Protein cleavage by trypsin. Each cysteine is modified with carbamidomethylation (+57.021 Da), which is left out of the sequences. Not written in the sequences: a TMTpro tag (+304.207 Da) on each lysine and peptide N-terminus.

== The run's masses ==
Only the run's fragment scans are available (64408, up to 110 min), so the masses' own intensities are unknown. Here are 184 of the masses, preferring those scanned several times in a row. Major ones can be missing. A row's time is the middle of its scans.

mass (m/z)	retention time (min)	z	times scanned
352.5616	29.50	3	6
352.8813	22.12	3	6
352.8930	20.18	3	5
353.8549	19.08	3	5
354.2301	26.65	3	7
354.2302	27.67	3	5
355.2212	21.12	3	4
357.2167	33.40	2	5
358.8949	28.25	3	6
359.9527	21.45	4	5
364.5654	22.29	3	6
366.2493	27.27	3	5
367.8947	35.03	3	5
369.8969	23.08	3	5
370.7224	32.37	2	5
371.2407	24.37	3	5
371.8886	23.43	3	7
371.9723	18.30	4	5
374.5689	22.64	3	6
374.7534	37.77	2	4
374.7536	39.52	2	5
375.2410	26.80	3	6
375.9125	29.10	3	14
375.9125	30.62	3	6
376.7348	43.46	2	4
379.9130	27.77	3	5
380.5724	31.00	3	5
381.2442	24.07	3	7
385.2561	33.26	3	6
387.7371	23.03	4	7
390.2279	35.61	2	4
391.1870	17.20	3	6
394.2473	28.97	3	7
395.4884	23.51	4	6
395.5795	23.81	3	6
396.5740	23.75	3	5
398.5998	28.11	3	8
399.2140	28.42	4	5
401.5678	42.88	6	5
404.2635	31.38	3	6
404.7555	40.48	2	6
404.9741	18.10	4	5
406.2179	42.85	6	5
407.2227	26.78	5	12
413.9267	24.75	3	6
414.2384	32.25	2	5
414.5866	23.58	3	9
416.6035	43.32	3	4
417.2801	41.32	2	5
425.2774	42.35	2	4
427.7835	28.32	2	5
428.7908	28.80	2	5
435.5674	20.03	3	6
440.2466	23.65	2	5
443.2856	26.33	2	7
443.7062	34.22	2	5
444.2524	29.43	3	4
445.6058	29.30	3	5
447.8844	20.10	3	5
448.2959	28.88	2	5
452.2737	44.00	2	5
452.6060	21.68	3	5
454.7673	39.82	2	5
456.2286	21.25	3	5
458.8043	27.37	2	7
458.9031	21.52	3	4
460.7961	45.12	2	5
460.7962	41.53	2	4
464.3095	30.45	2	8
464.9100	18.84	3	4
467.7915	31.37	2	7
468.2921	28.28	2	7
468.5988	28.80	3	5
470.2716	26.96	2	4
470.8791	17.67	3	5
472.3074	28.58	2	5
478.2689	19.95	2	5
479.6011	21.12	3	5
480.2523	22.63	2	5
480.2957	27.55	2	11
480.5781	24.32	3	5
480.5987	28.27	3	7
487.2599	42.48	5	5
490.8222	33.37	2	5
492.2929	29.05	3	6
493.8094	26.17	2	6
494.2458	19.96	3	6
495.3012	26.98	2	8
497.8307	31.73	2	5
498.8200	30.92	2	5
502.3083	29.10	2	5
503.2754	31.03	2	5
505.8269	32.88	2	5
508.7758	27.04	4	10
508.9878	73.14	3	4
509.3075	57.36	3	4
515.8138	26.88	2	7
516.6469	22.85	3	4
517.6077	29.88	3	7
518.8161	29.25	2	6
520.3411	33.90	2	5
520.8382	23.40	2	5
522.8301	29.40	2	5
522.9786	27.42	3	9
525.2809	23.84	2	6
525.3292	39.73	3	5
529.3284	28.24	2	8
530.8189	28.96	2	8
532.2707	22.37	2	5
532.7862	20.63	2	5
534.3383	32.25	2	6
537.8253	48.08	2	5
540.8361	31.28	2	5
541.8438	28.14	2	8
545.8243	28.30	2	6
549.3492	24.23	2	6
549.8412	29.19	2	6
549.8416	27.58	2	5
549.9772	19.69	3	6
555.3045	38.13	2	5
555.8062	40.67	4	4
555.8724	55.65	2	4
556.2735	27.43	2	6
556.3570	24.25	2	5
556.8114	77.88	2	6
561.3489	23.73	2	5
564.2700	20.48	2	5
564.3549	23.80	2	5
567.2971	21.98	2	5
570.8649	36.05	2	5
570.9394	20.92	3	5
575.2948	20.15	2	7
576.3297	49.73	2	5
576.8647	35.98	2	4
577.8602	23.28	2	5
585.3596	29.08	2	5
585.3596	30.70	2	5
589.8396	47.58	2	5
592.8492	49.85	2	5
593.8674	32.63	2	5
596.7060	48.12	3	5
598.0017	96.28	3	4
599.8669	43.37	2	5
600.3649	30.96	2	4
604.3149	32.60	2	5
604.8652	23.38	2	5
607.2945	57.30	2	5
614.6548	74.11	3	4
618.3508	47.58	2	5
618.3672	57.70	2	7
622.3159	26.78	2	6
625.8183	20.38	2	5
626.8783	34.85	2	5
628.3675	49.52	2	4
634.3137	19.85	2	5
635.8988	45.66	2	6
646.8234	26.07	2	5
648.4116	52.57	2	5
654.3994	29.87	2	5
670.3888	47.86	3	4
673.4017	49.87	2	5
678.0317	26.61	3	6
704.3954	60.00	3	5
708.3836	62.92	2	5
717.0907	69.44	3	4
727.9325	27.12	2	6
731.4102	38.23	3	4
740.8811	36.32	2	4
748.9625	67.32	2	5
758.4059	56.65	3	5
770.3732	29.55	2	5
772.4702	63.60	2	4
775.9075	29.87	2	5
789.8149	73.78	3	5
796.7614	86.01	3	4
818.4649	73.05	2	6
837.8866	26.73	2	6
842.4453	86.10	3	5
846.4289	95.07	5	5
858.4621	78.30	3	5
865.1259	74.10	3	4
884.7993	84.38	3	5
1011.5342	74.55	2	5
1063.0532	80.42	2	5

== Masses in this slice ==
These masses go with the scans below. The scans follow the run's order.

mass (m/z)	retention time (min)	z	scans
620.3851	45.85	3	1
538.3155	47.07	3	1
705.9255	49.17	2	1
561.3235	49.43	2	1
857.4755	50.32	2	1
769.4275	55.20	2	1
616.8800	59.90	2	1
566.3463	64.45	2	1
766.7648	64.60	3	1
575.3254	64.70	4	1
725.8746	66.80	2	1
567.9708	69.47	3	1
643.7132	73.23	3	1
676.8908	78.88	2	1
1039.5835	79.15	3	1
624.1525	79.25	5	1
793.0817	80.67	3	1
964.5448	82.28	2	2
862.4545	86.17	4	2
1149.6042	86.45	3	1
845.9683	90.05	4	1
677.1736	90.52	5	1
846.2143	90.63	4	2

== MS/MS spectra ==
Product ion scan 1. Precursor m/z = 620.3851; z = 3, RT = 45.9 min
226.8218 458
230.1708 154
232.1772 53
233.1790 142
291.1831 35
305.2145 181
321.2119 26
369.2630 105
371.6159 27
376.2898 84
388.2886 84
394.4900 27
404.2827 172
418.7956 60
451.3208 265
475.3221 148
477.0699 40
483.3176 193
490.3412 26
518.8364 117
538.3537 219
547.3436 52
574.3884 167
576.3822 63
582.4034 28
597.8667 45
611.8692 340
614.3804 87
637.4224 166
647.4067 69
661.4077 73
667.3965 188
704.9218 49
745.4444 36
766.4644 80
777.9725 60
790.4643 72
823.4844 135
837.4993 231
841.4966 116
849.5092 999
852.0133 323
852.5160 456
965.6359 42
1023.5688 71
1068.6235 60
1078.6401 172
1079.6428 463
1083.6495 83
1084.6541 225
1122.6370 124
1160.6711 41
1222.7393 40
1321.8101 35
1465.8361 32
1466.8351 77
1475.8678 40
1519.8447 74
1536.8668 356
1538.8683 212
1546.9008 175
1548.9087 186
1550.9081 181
Top candidate: KVEAGQ[Deamidated]VSK
Match probability: 0.99
Peaks accounted for:
305.21 → whole tag
369.26 → b1^2+
418.80 → b2^2+
451.32 → y1
483.32 → b3^2+
518.84 → b4^2+
538.35 → y2
547.34 → b5^2+
611.87 → b6^2+
614.38 → precursor-H2O^3+
637.42 → y3
661.41 → b7^2+
704.92 → b8^2+
766.46 → y4
823.48 → y5
965.64 → b3
1023.57 → y7
1122.64 → y8
1222.74 → b6
1321.81 → b7

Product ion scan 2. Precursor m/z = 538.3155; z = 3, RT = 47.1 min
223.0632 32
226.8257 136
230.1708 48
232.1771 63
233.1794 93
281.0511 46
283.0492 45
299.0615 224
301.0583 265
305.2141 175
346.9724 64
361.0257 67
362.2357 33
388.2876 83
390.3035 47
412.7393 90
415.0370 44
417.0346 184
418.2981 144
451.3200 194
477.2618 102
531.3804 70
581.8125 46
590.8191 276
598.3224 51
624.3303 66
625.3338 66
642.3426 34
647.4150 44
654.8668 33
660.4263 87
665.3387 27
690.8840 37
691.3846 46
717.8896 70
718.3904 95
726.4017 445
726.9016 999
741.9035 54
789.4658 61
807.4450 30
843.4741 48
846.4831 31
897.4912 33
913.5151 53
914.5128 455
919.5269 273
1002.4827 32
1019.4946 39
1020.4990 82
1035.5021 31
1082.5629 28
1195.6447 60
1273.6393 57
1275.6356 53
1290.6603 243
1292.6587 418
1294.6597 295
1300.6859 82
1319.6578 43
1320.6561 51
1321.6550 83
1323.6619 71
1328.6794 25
Top candidate: IIEECGRK
Match probability: 0.90
Peaks accounted for:
305.21 → whole tag
390.30 → a1
412.74 → y4^2+
418.30 → b1
451.32 → y1
477.26 → y5^2+
531.38 → b2
581.81 → b7^2+
598.32 → y7^2+
647.42 → y3-NH3
660.43 → b3
789.47 → b4
807.45 → y4-NH3
1082.56 → y6
1195.64 → y7

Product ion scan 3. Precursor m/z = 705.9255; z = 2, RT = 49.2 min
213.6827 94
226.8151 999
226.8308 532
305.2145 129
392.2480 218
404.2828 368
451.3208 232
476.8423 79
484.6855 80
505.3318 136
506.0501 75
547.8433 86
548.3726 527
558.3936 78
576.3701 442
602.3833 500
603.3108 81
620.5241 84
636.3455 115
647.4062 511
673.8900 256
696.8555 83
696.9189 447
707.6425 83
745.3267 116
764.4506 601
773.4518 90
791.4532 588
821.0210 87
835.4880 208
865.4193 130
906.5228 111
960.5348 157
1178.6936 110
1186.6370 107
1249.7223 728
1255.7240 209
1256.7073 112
Top candidate: SLAAPTDK
Match probability: 0.98
Peaks accounted for:
305.21 → whole tag
392.25 → b1
451.32 → y1
505.33 → b2
548.37 → a3
576.37 → b3
647.41 → b4
696.92 → precursor-H2O^2+
764.45 → y4
835.49 → y5
906.52 → y6
960.53 → b7

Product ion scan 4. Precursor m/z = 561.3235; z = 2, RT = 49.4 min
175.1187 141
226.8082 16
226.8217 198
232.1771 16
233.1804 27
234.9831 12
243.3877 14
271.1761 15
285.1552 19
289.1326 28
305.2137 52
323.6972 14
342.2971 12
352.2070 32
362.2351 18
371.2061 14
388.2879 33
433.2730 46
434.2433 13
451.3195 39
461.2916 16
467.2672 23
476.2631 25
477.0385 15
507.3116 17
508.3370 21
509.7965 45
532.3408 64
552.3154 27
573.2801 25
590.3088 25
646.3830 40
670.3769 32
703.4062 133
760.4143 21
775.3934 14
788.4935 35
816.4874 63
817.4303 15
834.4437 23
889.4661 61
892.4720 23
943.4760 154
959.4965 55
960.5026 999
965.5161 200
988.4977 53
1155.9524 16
Top candidate: GAVNGLMR
Match probability: 0.99
Peaks accounted for:
175.12 → y1
285.16 → int AVN
289.13 → y2-NH3
305.21 → whole tag
362.24 → b1
433.27 → b2
476.26 → y4
532.34 → b3
552.32 → precursor-H2O^2+
573.28 → y5-NH3
590.31 → y5
646.38 → b4
703.41 → b5
760.41 → y7
788.49 → a6
816.49 → b6

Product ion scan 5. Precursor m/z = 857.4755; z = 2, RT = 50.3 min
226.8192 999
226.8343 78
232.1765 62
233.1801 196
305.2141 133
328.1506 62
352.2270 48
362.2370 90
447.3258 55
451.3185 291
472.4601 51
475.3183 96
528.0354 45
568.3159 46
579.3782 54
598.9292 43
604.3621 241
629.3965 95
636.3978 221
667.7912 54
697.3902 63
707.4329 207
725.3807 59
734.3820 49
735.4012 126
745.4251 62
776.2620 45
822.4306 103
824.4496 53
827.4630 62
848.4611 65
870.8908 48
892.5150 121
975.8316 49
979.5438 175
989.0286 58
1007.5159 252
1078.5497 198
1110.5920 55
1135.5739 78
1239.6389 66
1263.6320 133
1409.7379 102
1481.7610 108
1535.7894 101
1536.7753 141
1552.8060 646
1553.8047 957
Top candidate: GLEMSGQAGQK
Match probability: 0.99
Peaks accounted for:
305.21 → whole tag
362.24 → b1
447.33 → a2
451.32 → y1
475.32 → b2
579.38 → y2
604.36 → b3
636.40 → y3
707.43 → y4
735.40 → b4
822.43 → b5
848.46 → precursor-H2O^2+
892.52 → y6
979.54 → y7
1007.52 → b7
1078.55 → b8
1110.59 → y8
1135.57 → b9
1239.64 → y9
1263.63 → b10

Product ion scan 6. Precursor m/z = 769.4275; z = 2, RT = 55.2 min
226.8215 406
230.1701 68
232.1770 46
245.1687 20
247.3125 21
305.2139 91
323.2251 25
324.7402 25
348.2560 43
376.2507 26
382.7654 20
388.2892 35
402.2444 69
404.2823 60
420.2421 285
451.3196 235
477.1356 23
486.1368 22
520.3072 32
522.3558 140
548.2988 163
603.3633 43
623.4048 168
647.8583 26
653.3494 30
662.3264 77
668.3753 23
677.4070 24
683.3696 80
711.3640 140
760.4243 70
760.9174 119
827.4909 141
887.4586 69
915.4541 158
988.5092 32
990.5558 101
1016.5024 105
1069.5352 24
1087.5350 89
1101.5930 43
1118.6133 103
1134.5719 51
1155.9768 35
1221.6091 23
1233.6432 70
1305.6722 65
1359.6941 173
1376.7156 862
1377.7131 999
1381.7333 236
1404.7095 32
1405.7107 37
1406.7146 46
Top candidate: DQYGFTAK
Match probability: 0.99
Peaks accounted for:
305.21 → whole tag
420.24 → b1
451.32 → y1
520.31 → a2
522.36 → y2
548.30 → b2
623.40 → y3
683.37 → a3
711.36 → b3
760.42 → precursor-H2O^2+
760.92 → precursor-NH3^2+
827.49 → y5
887.46 → a5
915.45 → b5
988.51 → a6
990.56 → y6
1016.50 → b6
1069.54 → b7-H2O
1087.54 → b7
1101.59 → y7-NH3
1118.61 → y7

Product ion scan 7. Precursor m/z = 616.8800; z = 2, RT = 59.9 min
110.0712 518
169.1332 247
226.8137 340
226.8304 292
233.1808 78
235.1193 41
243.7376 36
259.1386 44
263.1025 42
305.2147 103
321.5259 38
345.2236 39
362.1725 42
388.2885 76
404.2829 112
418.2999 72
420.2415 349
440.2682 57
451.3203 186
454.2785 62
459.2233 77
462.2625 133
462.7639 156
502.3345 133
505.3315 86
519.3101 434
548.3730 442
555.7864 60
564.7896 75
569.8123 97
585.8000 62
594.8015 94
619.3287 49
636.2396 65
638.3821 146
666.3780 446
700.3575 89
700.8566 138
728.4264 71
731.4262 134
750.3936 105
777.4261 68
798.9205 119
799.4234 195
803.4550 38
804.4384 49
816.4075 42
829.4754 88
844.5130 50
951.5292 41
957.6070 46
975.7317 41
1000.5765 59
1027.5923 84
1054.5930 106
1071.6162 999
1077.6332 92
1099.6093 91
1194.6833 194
Top candidate: VTPELITR
Match probability: 0.90
Peaks accounted for:
259.14 → y2-NH3
305.21 → whole tag
404.28 → b1
502.33 → y4
505.33 → b2
728.43 → y6
731.43 → b4
829.48 → y7
844.51 → b5
957.61 → b6

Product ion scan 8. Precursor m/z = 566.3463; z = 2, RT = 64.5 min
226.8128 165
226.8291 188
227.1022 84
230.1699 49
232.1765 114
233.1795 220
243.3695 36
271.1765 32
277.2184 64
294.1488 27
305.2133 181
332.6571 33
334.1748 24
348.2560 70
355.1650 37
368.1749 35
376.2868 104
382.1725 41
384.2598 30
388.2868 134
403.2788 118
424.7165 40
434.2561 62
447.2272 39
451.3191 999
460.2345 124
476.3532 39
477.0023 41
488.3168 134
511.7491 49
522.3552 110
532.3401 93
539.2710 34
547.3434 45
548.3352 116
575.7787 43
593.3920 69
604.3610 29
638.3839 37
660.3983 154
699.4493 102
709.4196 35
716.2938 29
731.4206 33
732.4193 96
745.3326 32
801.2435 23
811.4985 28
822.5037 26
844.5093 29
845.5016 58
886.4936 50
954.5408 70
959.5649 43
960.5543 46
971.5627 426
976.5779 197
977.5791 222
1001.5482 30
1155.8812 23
Top candidate: unassigned

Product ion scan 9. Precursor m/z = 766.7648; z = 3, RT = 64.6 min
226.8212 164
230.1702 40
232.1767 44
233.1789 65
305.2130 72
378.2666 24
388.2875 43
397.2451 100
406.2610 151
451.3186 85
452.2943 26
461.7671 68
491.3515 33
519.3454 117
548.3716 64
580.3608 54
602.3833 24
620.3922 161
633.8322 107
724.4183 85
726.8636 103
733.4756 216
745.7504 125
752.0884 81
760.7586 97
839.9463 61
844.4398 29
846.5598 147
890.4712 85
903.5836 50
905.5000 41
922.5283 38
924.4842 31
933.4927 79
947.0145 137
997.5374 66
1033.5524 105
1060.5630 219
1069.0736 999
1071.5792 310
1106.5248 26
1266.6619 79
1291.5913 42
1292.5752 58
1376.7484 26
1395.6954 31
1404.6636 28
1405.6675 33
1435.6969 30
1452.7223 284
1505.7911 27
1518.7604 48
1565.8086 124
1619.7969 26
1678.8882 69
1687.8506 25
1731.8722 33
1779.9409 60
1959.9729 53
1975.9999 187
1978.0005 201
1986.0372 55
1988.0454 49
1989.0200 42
Top candidate: TLTLLGENTEEGREK
Match probability: 0.99
Peaks accounted for:
305.21 → whole tag
378.27 → a1
397.25 → y4^2+
406.26 → b1
451.32 → y1
461.77 → y5^2+
491.35 → a2
519.35 → b2
580.36 → y2
602.38 → b3-H2O
620.39 → b3
633.83 → y8^2+
726.86 → y10^2+
733.48 → b4
760.76 → precursor-H2O^3+
839.95 → y12^2+
846.56 → b5
890.47 → y13^2+
903.58 → b6
905.50 → y5-NH3
922.53 → y5
924.48 → b14^2+
947.01 → y14^2+
1033.55 → y6-H2O
1266.66 → y8
1376.75 → b10
1395.70 → y9
1435.70 → y10-NH3
1452.72 → y10
1505.79 → b11
1565.81 → y11
1678.89 → y12
1779.94 → y13

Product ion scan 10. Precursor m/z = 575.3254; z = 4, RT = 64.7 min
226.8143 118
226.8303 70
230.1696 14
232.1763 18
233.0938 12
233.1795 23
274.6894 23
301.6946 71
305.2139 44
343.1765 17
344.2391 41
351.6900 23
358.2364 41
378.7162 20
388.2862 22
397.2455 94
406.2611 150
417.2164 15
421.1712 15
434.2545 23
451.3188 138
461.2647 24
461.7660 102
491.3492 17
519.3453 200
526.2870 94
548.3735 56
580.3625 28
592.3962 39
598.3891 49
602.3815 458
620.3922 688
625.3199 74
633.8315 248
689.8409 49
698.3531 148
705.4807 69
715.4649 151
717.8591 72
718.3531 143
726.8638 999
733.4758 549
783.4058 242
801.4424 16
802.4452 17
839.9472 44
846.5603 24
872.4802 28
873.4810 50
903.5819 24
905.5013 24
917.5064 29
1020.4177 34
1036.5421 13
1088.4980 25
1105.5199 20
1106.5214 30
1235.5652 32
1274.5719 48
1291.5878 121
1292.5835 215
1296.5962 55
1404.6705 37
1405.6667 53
Same neutral mass as scan 9, in a different charge state and at about the same time. Shared peaks include scan 9's b6, y1, y2, y4^2+, y5^2+, y8^2+, y10^2+ and y12^2+.
Top candidate: TLTLLGENTEEGREK
Match probability: 0.99
Peaks accounted for:
305.21 → whole tag
397.25 → y4^2+
406.26 → b1
451.32 → y1
461.77 → y5^2+
491.35 → a2
519.35 → b2
526.29 → y6^2+
580.36 → y2
592.40 → a3
602.38 → b3-H2O
620.39 → b3
625.32 → y8-NH3^2+
633.83 → y8^2+
689.84 → y9-NH3^2+
698.35 → y9^2+
705.48 → a4
715.46 → b4-H2O
717.86 → y10-H2O^2+
718.35 → y10-NH3^2+
726.86 → y10^2+
733.48 → b4
783.41 → y11^2+
839.95 → y12^2+
846.56 → b5
903.58 → b6
905.50 → y5-NH3

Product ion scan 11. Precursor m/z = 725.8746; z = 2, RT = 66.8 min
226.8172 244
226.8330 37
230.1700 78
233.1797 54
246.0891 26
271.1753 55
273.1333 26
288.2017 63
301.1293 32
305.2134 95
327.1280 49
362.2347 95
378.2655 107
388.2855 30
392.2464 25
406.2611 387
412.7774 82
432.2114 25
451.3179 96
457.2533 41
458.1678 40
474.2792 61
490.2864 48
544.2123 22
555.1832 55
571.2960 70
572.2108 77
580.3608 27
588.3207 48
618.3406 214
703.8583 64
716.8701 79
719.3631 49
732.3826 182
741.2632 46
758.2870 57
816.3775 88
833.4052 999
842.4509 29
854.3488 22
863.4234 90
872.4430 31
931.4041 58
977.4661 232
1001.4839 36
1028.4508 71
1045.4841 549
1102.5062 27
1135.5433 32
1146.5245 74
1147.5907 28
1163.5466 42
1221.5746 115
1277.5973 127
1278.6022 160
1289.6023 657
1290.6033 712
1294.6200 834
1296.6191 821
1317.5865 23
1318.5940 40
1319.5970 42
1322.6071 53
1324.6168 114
Top candidate: TPDNMNWLR
Match probability: 0.99
Peaks accounted for:
246.09 → int NM
271.18 → y2-NH3
273.13 → int NW-CO
288.20 → y2
301.13 → int NW
305.21 → whole tag
327.13 → int PDN
378.27 → a1
406.26 → b1
457.25 → y3-NH3
458.17 → int PDNM
474.28 → y3
571.30 → y4-NH3
572.21 → int PDNMN
588.32 → y4
618.34 → b3
716.87 → precursor-H2O^2+
719.36 → y5
732.38 → b4
758.29 → int PDNMNW
816.38 → y6-NH3
833.41 → y6
863.42 → b5
931.40 → y7-NH3
977.47 → b6
1028.45 → y8-NH3
1045.48 → y8
1135.54 → a7
1146.52 → b7-NH3
1163.55 → b7

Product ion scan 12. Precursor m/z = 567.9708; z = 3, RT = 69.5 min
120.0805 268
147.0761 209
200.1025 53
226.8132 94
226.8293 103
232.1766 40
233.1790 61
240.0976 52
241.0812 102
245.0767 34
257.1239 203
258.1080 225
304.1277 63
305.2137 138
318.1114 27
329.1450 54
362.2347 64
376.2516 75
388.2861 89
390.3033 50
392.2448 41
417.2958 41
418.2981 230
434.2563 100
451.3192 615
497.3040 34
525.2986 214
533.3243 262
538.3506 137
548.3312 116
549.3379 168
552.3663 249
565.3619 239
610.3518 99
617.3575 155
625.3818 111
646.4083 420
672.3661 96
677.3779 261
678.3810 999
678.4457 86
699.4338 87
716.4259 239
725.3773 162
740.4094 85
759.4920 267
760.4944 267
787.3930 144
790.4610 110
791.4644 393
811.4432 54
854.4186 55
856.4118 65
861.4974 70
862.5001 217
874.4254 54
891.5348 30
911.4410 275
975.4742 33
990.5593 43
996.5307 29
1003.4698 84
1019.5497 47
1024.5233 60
Top candidate: GYFDSEFTK
Match probability: 0.99
Peaks accounted for:
120.08 → imm. F
305.21 → whole tag
362.23 → b1
451.32 → y1
497.30 → a2
525.30 → b2
552.37 → y2
672.37 → b3
699.43 → y3
787.39 → b4
811.44 → y4-NH3
856.41 → b5-H2O
874.43 → b5
975.47 → a6
1003.47 → b6
Probable second peptide in the scan: EVILMADSSK/3 at m/z 567.66, with b2 533.32, y2 538.35, y3 625.38, b3 646.41, y4 740.41, b4 759.49

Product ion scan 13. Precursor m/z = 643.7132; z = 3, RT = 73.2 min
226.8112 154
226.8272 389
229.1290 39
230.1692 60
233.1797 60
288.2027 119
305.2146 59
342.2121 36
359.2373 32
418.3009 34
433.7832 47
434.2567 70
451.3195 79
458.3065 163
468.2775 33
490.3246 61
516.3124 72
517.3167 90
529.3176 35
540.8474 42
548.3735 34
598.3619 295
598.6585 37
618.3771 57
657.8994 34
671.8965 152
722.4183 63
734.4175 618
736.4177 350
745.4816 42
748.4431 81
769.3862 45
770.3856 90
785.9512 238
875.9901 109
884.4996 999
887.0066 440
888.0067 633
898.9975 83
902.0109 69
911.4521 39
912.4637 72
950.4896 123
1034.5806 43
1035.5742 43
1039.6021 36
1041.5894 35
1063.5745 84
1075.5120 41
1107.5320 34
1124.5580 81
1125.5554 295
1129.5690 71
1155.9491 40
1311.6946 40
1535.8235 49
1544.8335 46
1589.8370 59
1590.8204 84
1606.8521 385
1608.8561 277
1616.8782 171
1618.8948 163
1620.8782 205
Top candidate: EKLTDFEVLAR
Match probability: 0.99
Peaks accounted for:
229.13 → y2-NH3
305.21 → whole tag
342.21 → y3-NH3
359.24 → y3
433.78 → b2^2+
434.26 → b1
458.31 → y4
490.32 → b3^2+
540.85 → b4^2+
598.36 → b5^2+
671.90 → b6^2+
734.42 → y6
736.42 → b7^2+
748.44 → y10^2+
785.95 → b8^2+
950.49 → y8
1063.57 → y9

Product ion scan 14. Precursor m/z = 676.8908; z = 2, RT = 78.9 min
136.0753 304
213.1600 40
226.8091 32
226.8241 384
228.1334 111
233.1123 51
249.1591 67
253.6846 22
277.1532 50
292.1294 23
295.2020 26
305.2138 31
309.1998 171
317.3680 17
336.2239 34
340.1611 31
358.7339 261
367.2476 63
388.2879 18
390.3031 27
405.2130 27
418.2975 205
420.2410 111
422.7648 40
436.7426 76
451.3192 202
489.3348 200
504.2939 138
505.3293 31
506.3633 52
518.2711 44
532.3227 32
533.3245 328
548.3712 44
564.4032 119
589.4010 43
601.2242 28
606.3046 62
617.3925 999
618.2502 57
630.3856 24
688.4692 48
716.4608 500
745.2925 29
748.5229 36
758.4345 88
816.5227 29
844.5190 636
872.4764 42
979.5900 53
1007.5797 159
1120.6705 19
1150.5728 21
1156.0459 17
Top candidate: IAQVQYLVD
Match probability: 0.99
Peaks accounted for:
136.08 → imm. Y
213.16 → int LV
228.13 → int QV
233.11 → y2
249.16 → int YL-CO
277.15 → int YL
292.13 → int QY
305.21 → whole tag
390.30 → a1
405.21 → int QYL
418.30 → b1
489.33 → b2
589.40 → a3
617.39 → b3
688.47 → a4
716.46 → b4
816.52 → a5
844.52 → b5
979.59 → a6
1007.58 → b6
1120.67 → b7

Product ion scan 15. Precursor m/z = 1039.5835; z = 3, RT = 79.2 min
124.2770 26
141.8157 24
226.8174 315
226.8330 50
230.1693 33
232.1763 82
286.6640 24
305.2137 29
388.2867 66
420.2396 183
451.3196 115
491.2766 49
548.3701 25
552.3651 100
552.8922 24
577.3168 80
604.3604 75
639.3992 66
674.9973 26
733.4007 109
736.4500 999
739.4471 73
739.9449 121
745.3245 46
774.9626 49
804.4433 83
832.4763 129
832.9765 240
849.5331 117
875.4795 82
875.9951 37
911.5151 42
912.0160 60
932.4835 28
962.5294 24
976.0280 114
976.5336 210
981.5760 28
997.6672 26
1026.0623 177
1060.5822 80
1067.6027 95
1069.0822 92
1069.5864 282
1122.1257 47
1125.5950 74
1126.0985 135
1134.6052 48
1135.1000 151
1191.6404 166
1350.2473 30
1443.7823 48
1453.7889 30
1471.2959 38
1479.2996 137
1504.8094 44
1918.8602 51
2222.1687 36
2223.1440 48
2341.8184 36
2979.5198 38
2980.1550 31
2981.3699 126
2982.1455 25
Top candidate: DALEAAGLKADSAEVSMIPSTK
Match probability: 0.99
Peaks accounted for:
305.21 → whole tag
420.24 → b1
451.32 → y1
491.28 → b2
552.37 → y2
604.36 → b3
639.40 → y3
733.40 → b4
736.45 → y4
739.45 → b9^2+
739.94 → b9^2+ iso1
774.96 → b10^2+
804.44 → b5
832.48 → b11^2+
832.98 → b11^2+ iso1
849.53 → y5
875.48 → b6
876.00 → b12^2+
911.52 → b13^2+
912.02 → b13^2+ iso1
932.48 → b7
976.03 → b14^2+
976.53 → b14^2+ iso1
1060.58 → b16-NH3^2+
1067.60 → y7
1069.08 → b16^2+
1125.60 → b17-H2O^2+
1126.10 → b17-NH3^2+
1134.61 → b17^2+
1453.79 → y11

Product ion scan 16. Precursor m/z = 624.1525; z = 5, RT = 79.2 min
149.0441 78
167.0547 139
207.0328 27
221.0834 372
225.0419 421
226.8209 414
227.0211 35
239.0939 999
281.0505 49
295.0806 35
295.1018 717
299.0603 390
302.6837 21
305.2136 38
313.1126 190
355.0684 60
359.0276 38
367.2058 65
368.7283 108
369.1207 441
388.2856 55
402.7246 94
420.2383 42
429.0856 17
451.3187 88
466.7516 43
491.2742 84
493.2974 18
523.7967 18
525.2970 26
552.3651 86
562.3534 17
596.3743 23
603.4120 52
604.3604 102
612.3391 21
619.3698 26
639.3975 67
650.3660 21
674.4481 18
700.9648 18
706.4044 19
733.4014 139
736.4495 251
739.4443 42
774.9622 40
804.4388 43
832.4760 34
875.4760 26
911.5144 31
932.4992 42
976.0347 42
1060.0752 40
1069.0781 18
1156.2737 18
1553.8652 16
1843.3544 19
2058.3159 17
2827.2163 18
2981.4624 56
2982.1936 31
The same neutral mass as scan 15, at another charge and at about the same time. Shared peaks include that scan's b11^2+, b13^2+, b14^2+, b16^2+, y1, y2, y3 and y4.
Top candidate: DALEAAGLKADSAEVSMIPSTK
Match probability: 0.99
Peaks accounted for:
305.21 → whole tag
368.73 → y4^2+
420.24 → b1
451.32 → y1
491.27 → b2
525.30 → y7-H2O^2+
552.37 → y2
603.41 → int GLK
604.36 → b3
619.37 → int KAD
639.40 → y3
674.45 → int AGLK
706.40 → int KADS
733.40 → b4
736.45 → y4
739.44 → b9^2+
774.96 → b10^2+
804.44 → b5
832.48 → b11^2+
875.48 → b6
911.51 → b13^2+
932.50 → b7
976.03 → b14^2+
1060.08 → b16-H2O^2+
1069.08 → b16^2+

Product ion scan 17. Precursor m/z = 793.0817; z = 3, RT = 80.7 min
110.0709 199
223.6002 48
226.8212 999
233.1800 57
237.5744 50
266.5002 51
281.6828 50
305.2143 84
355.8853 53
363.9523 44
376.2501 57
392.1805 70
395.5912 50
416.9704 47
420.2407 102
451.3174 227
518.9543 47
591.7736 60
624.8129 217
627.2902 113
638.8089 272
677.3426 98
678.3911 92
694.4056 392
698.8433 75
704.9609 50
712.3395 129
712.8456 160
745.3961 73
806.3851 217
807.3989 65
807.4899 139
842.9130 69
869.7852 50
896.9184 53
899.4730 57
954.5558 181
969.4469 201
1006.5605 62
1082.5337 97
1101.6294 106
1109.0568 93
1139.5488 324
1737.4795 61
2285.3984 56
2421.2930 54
Top candidate: DQEEYLGHFFLGGEK
Match probability: 0.99
Peaks accounted for:
110.07 → imm. H
281.68 → y2-H2O^2+
305.21 → whole tag
420.24 → b1
451.32 → y1
638.81 → b8^2+
677.34 → b3
694.41 → y4
712.34 → b9^2+
712.85 → b9^2+ iso1
806.39 → b4
807.49 → y5
954.56 → y6
969.45 → b5
1082.53 → b6
1101.63 → y7
1139.55 → b7

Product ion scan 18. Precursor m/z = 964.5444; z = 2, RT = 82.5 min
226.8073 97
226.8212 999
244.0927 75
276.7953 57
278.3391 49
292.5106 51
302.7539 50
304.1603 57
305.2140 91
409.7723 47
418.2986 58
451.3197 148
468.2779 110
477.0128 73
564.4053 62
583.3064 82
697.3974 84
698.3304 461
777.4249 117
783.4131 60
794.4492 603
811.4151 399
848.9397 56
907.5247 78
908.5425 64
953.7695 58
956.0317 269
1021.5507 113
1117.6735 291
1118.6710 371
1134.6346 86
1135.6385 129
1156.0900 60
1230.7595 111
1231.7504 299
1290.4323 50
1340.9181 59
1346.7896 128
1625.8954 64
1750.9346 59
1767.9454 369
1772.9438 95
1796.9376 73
Top candidate: YDDLPLLPPPGTVAR
Match probability: 0.99
Peaks accounted for:
305.21 → whole tag
468.28 → b1
583.31 → b2
697.40 → y7
698.33 → b3
777.42 → y8-NH3
794.45 → y8
811.42 → b4
907.52 → y9
956.03 → precursor-NH3^2+
1021.55 → b6
1117.67 → y11
1118.67 → y11 iso1
1134.63 → b7
1230.76 → y12

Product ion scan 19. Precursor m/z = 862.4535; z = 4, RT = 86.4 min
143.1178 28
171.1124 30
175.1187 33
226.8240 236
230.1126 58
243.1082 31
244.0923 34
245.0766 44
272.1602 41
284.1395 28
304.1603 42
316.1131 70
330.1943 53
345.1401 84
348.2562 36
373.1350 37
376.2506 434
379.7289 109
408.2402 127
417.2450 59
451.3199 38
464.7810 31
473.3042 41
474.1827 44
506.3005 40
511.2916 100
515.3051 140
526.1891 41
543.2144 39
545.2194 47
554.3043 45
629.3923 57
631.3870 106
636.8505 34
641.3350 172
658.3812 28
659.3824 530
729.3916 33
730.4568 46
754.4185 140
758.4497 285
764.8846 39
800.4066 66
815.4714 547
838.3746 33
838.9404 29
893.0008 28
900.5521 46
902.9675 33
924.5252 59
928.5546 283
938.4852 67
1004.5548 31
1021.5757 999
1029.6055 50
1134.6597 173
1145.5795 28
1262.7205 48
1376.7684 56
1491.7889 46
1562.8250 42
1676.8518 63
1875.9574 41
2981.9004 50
Top candidate: APWVGITQDEAVAQNADNQLPGIISHIER
Match probability: 0.99
Peaks accounted for:
143.12 → int GI-CO
171.11 → int GI
175.12 → y1
230.11 → int TQ
243.11 → int QN
244.09 → int QD
245.08 → int DE
272.16 → int GIT
284.14 → int PW
304.16 → y2
316.11 → int DEA
345.14 → int TQD
348.26 → a1
373.14 → int QDE
376.25 → b1
417.25 → y3
473.30 → b2
474.18 → int TQDE
511.29 → y9^2+
554.30 → y4
631.39 → a3
641.34 → y5
659.38 → b3
730.46 → a4
754.42 → y6
758.45 → b4
815.47 → b5
838.94 → y15^2+
902.97 → y16^2+
924.53 → y8
928.55 → b6
938.49 → y17^2+
1004.55 → y9-NH3
1021.58 → y9
1029.61 → b7
1134.66 → y10
1145.58 → y21^2+
1262.72 → y11
1376.77 → y12
1491.79 → y13
1562.83 → y14
1875.96 → y17

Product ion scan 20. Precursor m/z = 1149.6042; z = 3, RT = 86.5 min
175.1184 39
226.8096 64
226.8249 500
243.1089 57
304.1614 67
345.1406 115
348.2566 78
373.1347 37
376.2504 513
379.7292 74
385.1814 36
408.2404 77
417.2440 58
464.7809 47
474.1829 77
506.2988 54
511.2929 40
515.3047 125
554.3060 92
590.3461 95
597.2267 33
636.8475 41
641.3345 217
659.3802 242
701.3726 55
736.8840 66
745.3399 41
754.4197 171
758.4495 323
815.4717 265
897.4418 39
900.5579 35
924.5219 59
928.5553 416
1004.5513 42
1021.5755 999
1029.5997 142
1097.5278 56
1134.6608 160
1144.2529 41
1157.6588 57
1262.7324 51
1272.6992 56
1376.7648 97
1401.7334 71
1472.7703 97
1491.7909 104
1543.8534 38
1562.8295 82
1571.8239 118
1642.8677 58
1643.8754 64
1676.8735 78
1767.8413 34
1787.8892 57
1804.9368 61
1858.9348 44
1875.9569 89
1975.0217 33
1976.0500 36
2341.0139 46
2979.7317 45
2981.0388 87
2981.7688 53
The same neutral mass as scan 19, in a different charge state and at about the same time. The peaks in common include scan 19's y9, y9^2+, y10, y11, y12, y13, y14 and y17.
Top candidate: APWVGITQDEAVAQNADNQLPGIISHIER
Match probability: 0.99
Peaks accounted for:
175.12 → y1
243.11 → int QN
304.16 → y2
345.14 → int TQD
348.26 → a1
373.13 → int QDE
376.25 → b1
385.18 → int AQNA
417.24 → y3
474.18 → int TQDE
511.29 → y9^2+
554.31 → y4
641.33 → y5
659.38 → b3
754.42 → y6
758.45 → b4
815.47 → b5
900.56 → a6
924.52 → y8
928.56 → b6
1004.55 → y9-NH3
1021.58 → y9
1029.60 → b7
1134.66 → y10
1157.66 → b8
1262.73 → y11
1272.70 → b9
1376.76 → y12
1401.73 → b10
1472.77 → b11
1491.79 → y13
1562.83 → y14
1571.82 → b12
1642.87 → b13
1643.88 → b13 iso1
1676.87 → y15
1787.89 → y16-NH3
1804.94 → y16
1858.93 → y17-NH3
1875.96 → y17
1975.02 → y18

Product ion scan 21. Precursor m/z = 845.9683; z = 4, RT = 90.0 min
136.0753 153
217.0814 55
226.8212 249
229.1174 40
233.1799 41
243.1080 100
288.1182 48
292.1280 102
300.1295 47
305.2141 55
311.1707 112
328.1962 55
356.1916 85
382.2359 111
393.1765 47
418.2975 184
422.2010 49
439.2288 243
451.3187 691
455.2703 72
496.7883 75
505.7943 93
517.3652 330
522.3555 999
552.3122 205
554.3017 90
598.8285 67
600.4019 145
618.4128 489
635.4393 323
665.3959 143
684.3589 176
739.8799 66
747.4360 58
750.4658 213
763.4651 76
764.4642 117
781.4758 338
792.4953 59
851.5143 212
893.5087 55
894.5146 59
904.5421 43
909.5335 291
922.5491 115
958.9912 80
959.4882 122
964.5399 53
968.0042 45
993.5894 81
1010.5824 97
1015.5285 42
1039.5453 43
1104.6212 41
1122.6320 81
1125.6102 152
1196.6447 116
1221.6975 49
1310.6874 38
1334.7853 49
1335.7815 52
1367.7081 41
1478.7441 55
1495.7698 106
Top candidate: LVTYQTDANGQPVNQILVEAATDIAK
Match probability: 0.99
Peaks accounted for:
136.08 → imm. Y
217.08 → int TD
229.12 → int VE
243.11 → int NQ
288.12 → int TDA
292.13 → int YQ
300.13 → int NGQ
305.21 → whole tag
311.17 → int PVN
356.19 → int NQI
393.18 → int TYQ
418.30 → b1
439.23 → int QPVN
451.32 → y1
517.37 → b2
522.36 → y2
552.31 → int PVNQI
600.40 → b3-H2O
618.41 → b3
635.44 → y3
665.40 → int PVNQIL
750.47 → y4
763.47 → b4-H2O
781.48 → b4
851.51 → y5
904.54 → y6-H2O
909.53 → b5
922.55 → y6
993.59 → y7
1010.58 → b6
1104.62 → y8-H2O
1122.63 → y8
1125.61 → b7
1196.64 → b8
1221.70 → y9
1310.69 → b9
1334.79 → y10
1335.78 → y10 iso1
1367.71 → b10
1478.74 → b11-NH3
1495.77 → b11

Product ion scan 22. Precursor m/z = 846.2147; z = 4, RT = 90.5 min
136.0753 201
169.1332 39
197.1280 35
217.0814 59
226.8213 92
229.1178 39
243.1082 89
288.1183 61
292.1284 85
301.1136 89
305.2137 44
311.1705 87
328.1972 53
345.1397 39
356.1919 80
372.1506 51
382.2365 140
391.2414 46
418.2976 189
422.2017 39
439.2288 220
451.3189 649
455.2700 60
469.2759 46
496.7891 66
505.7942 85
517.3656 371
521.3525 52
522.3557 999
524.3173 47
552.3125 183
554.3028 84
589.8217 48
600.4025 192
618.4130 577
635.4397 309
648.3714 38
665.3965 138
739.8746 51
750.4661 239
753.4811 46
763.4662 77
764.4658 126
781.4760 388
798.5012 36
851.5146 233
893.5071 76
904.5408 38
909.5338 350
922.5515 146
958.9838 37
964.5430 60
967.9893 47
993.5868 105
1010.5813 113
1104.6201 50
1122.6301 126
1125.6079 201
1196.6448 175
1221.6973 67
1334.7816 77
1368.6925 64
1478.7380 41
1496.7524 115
Relative to scan 21, the neutral mass is about 0.99 Da heavier. Shared peaks include scan 21's y3, y4, y5, y6, y7, y8, y9 and y10. Shifted by that mass: that scan's b10 to 1368.69, b11 to 1496.75.
Top candidate: LVTYQTDAN[Deamidated]GQPVNQILVEAATDIAK
Match probability: 0.95
Peaks accounted for:
136.08 → imm. Y
169.13 → int PV-CO
197.13 → int PV
217.08 → int TD
229.12 → int VE
243.11 → int NQ
288.12 → int TDA
292.13 → int YQ
301.11 → int N[Deamidated]GQ
305.21 → whole tag
311.17 → int PVN
345.14 → int QTD
356.19 → int NQI
372.15 → int AN[Deamidated]GQ
418.30 → b1
439.23 → int QPVN
451.32 → y1
469.28 → int NQIL
517.37 → b2
522.36 → y2
552.31 → int PVNQI
600.40 → b3-H2O
618.41 → b3
635.44 → y3
665.40 → int PVNQIL
750.47 → y4
753.48 → a4
763.47 → b4-H2O
781.48 → b4
851.51 → y5
904.54 → y6-H2O
909.53 → b5
922.55 → y6
993.59 → y7
1010.58 → b6
1104.62 → y8-H2O
1122.63 → y8
1125.61 → b7
1196.64 → b8
1221.70 → y9
1334.78 → y10
1368.69 → b10
1478.74 → b11-H2O
1496.75 → b11

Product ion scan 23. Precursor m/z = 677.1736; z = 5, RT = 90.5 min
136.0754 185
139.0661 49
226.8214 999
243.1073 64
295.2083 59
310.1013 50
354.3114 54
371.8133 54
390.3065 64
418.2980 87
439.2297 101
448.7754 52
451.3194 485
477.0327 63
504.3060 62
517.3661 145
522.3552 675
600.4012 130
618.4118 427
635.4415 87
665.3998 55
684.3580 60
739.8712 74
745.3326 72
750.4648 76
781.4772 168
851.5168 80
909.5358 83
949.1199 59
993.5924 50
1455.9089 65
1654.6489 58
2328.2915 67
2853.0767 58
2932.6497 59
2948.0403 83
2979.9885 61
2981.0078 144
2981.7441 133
Top candidate: LVTYQTDANGQPVN[Deamidated]QILVEAATDIAK
Match probability: 0.40
Next best: LVTYQTDAN[Deamidated]GQPVNQILVEAATDIAK, 0.25; LVTYQTDANGQPVNQ[Deamidated]ILVEAATDIAK, 0.10; LVTYQTDANGQ[Deamidated]PVNQILVEAATDIAK, 0.10
Peaks accounted for, assuming the first:
136.08 → imm. Y
243.11 → int ANG
390.31 → a1
418.30 → b1
451.32 → y1
517.37 → b2
522.36 → y2
600.40 → b3-H2O
618.41 → b3
635.44 → y3
750.46 → y4
781.48 → b4
851.52 → y5
909.54 → b5
993.59 → y7

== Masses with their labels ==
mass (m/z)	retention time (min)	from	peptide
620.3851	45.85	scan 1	KVEAGQ[Deamidated]VSK
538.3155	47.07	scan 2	IIEECGRK
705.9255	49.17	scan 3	SLAAPTDK
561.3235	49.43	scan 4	GAVNGLMR
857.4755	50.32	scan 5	GLEMSGQAGQK
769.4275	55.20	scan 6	DQYGFTAK
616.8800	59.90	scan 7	VTPELITR
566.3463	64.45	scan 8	no label
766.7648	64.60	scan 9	TLTLLGENTEEGREK
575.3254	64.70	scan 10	TLTLLGENTEEGREK
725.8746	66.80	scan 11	TPDNMNWLR
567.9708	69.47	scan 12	GYFDSEFTK
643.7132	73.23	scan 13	EKLTDFEVLAR
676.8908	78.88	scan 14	IAQVQYLVD
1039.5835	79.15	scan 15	DALEAAGLKADSAEVSMIPSTK
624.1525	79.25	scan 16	DALEAAGLKADSAEVSMIPSTK
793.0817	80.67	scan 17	DQEEYLGHFFLGGEK
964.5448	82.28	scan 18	YDDLPLLPPPGTVAR
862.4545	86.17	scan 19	APWVGITQDEAVAQNADNQLPGIISHIER
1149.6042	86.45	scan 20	APWVGITQDEAVAQNADNQLPGIISHIER
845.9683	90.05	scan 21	LVTYQTDANGQPVNQILVEAATDIAK
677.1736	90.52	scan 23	LVTYQTDANGQPVN[Deamidated]QILVEAATDIAK (uncertain)
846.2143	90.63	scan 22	LVTYQTDAN[Deamidated]GQPVNQILVEAATDIAK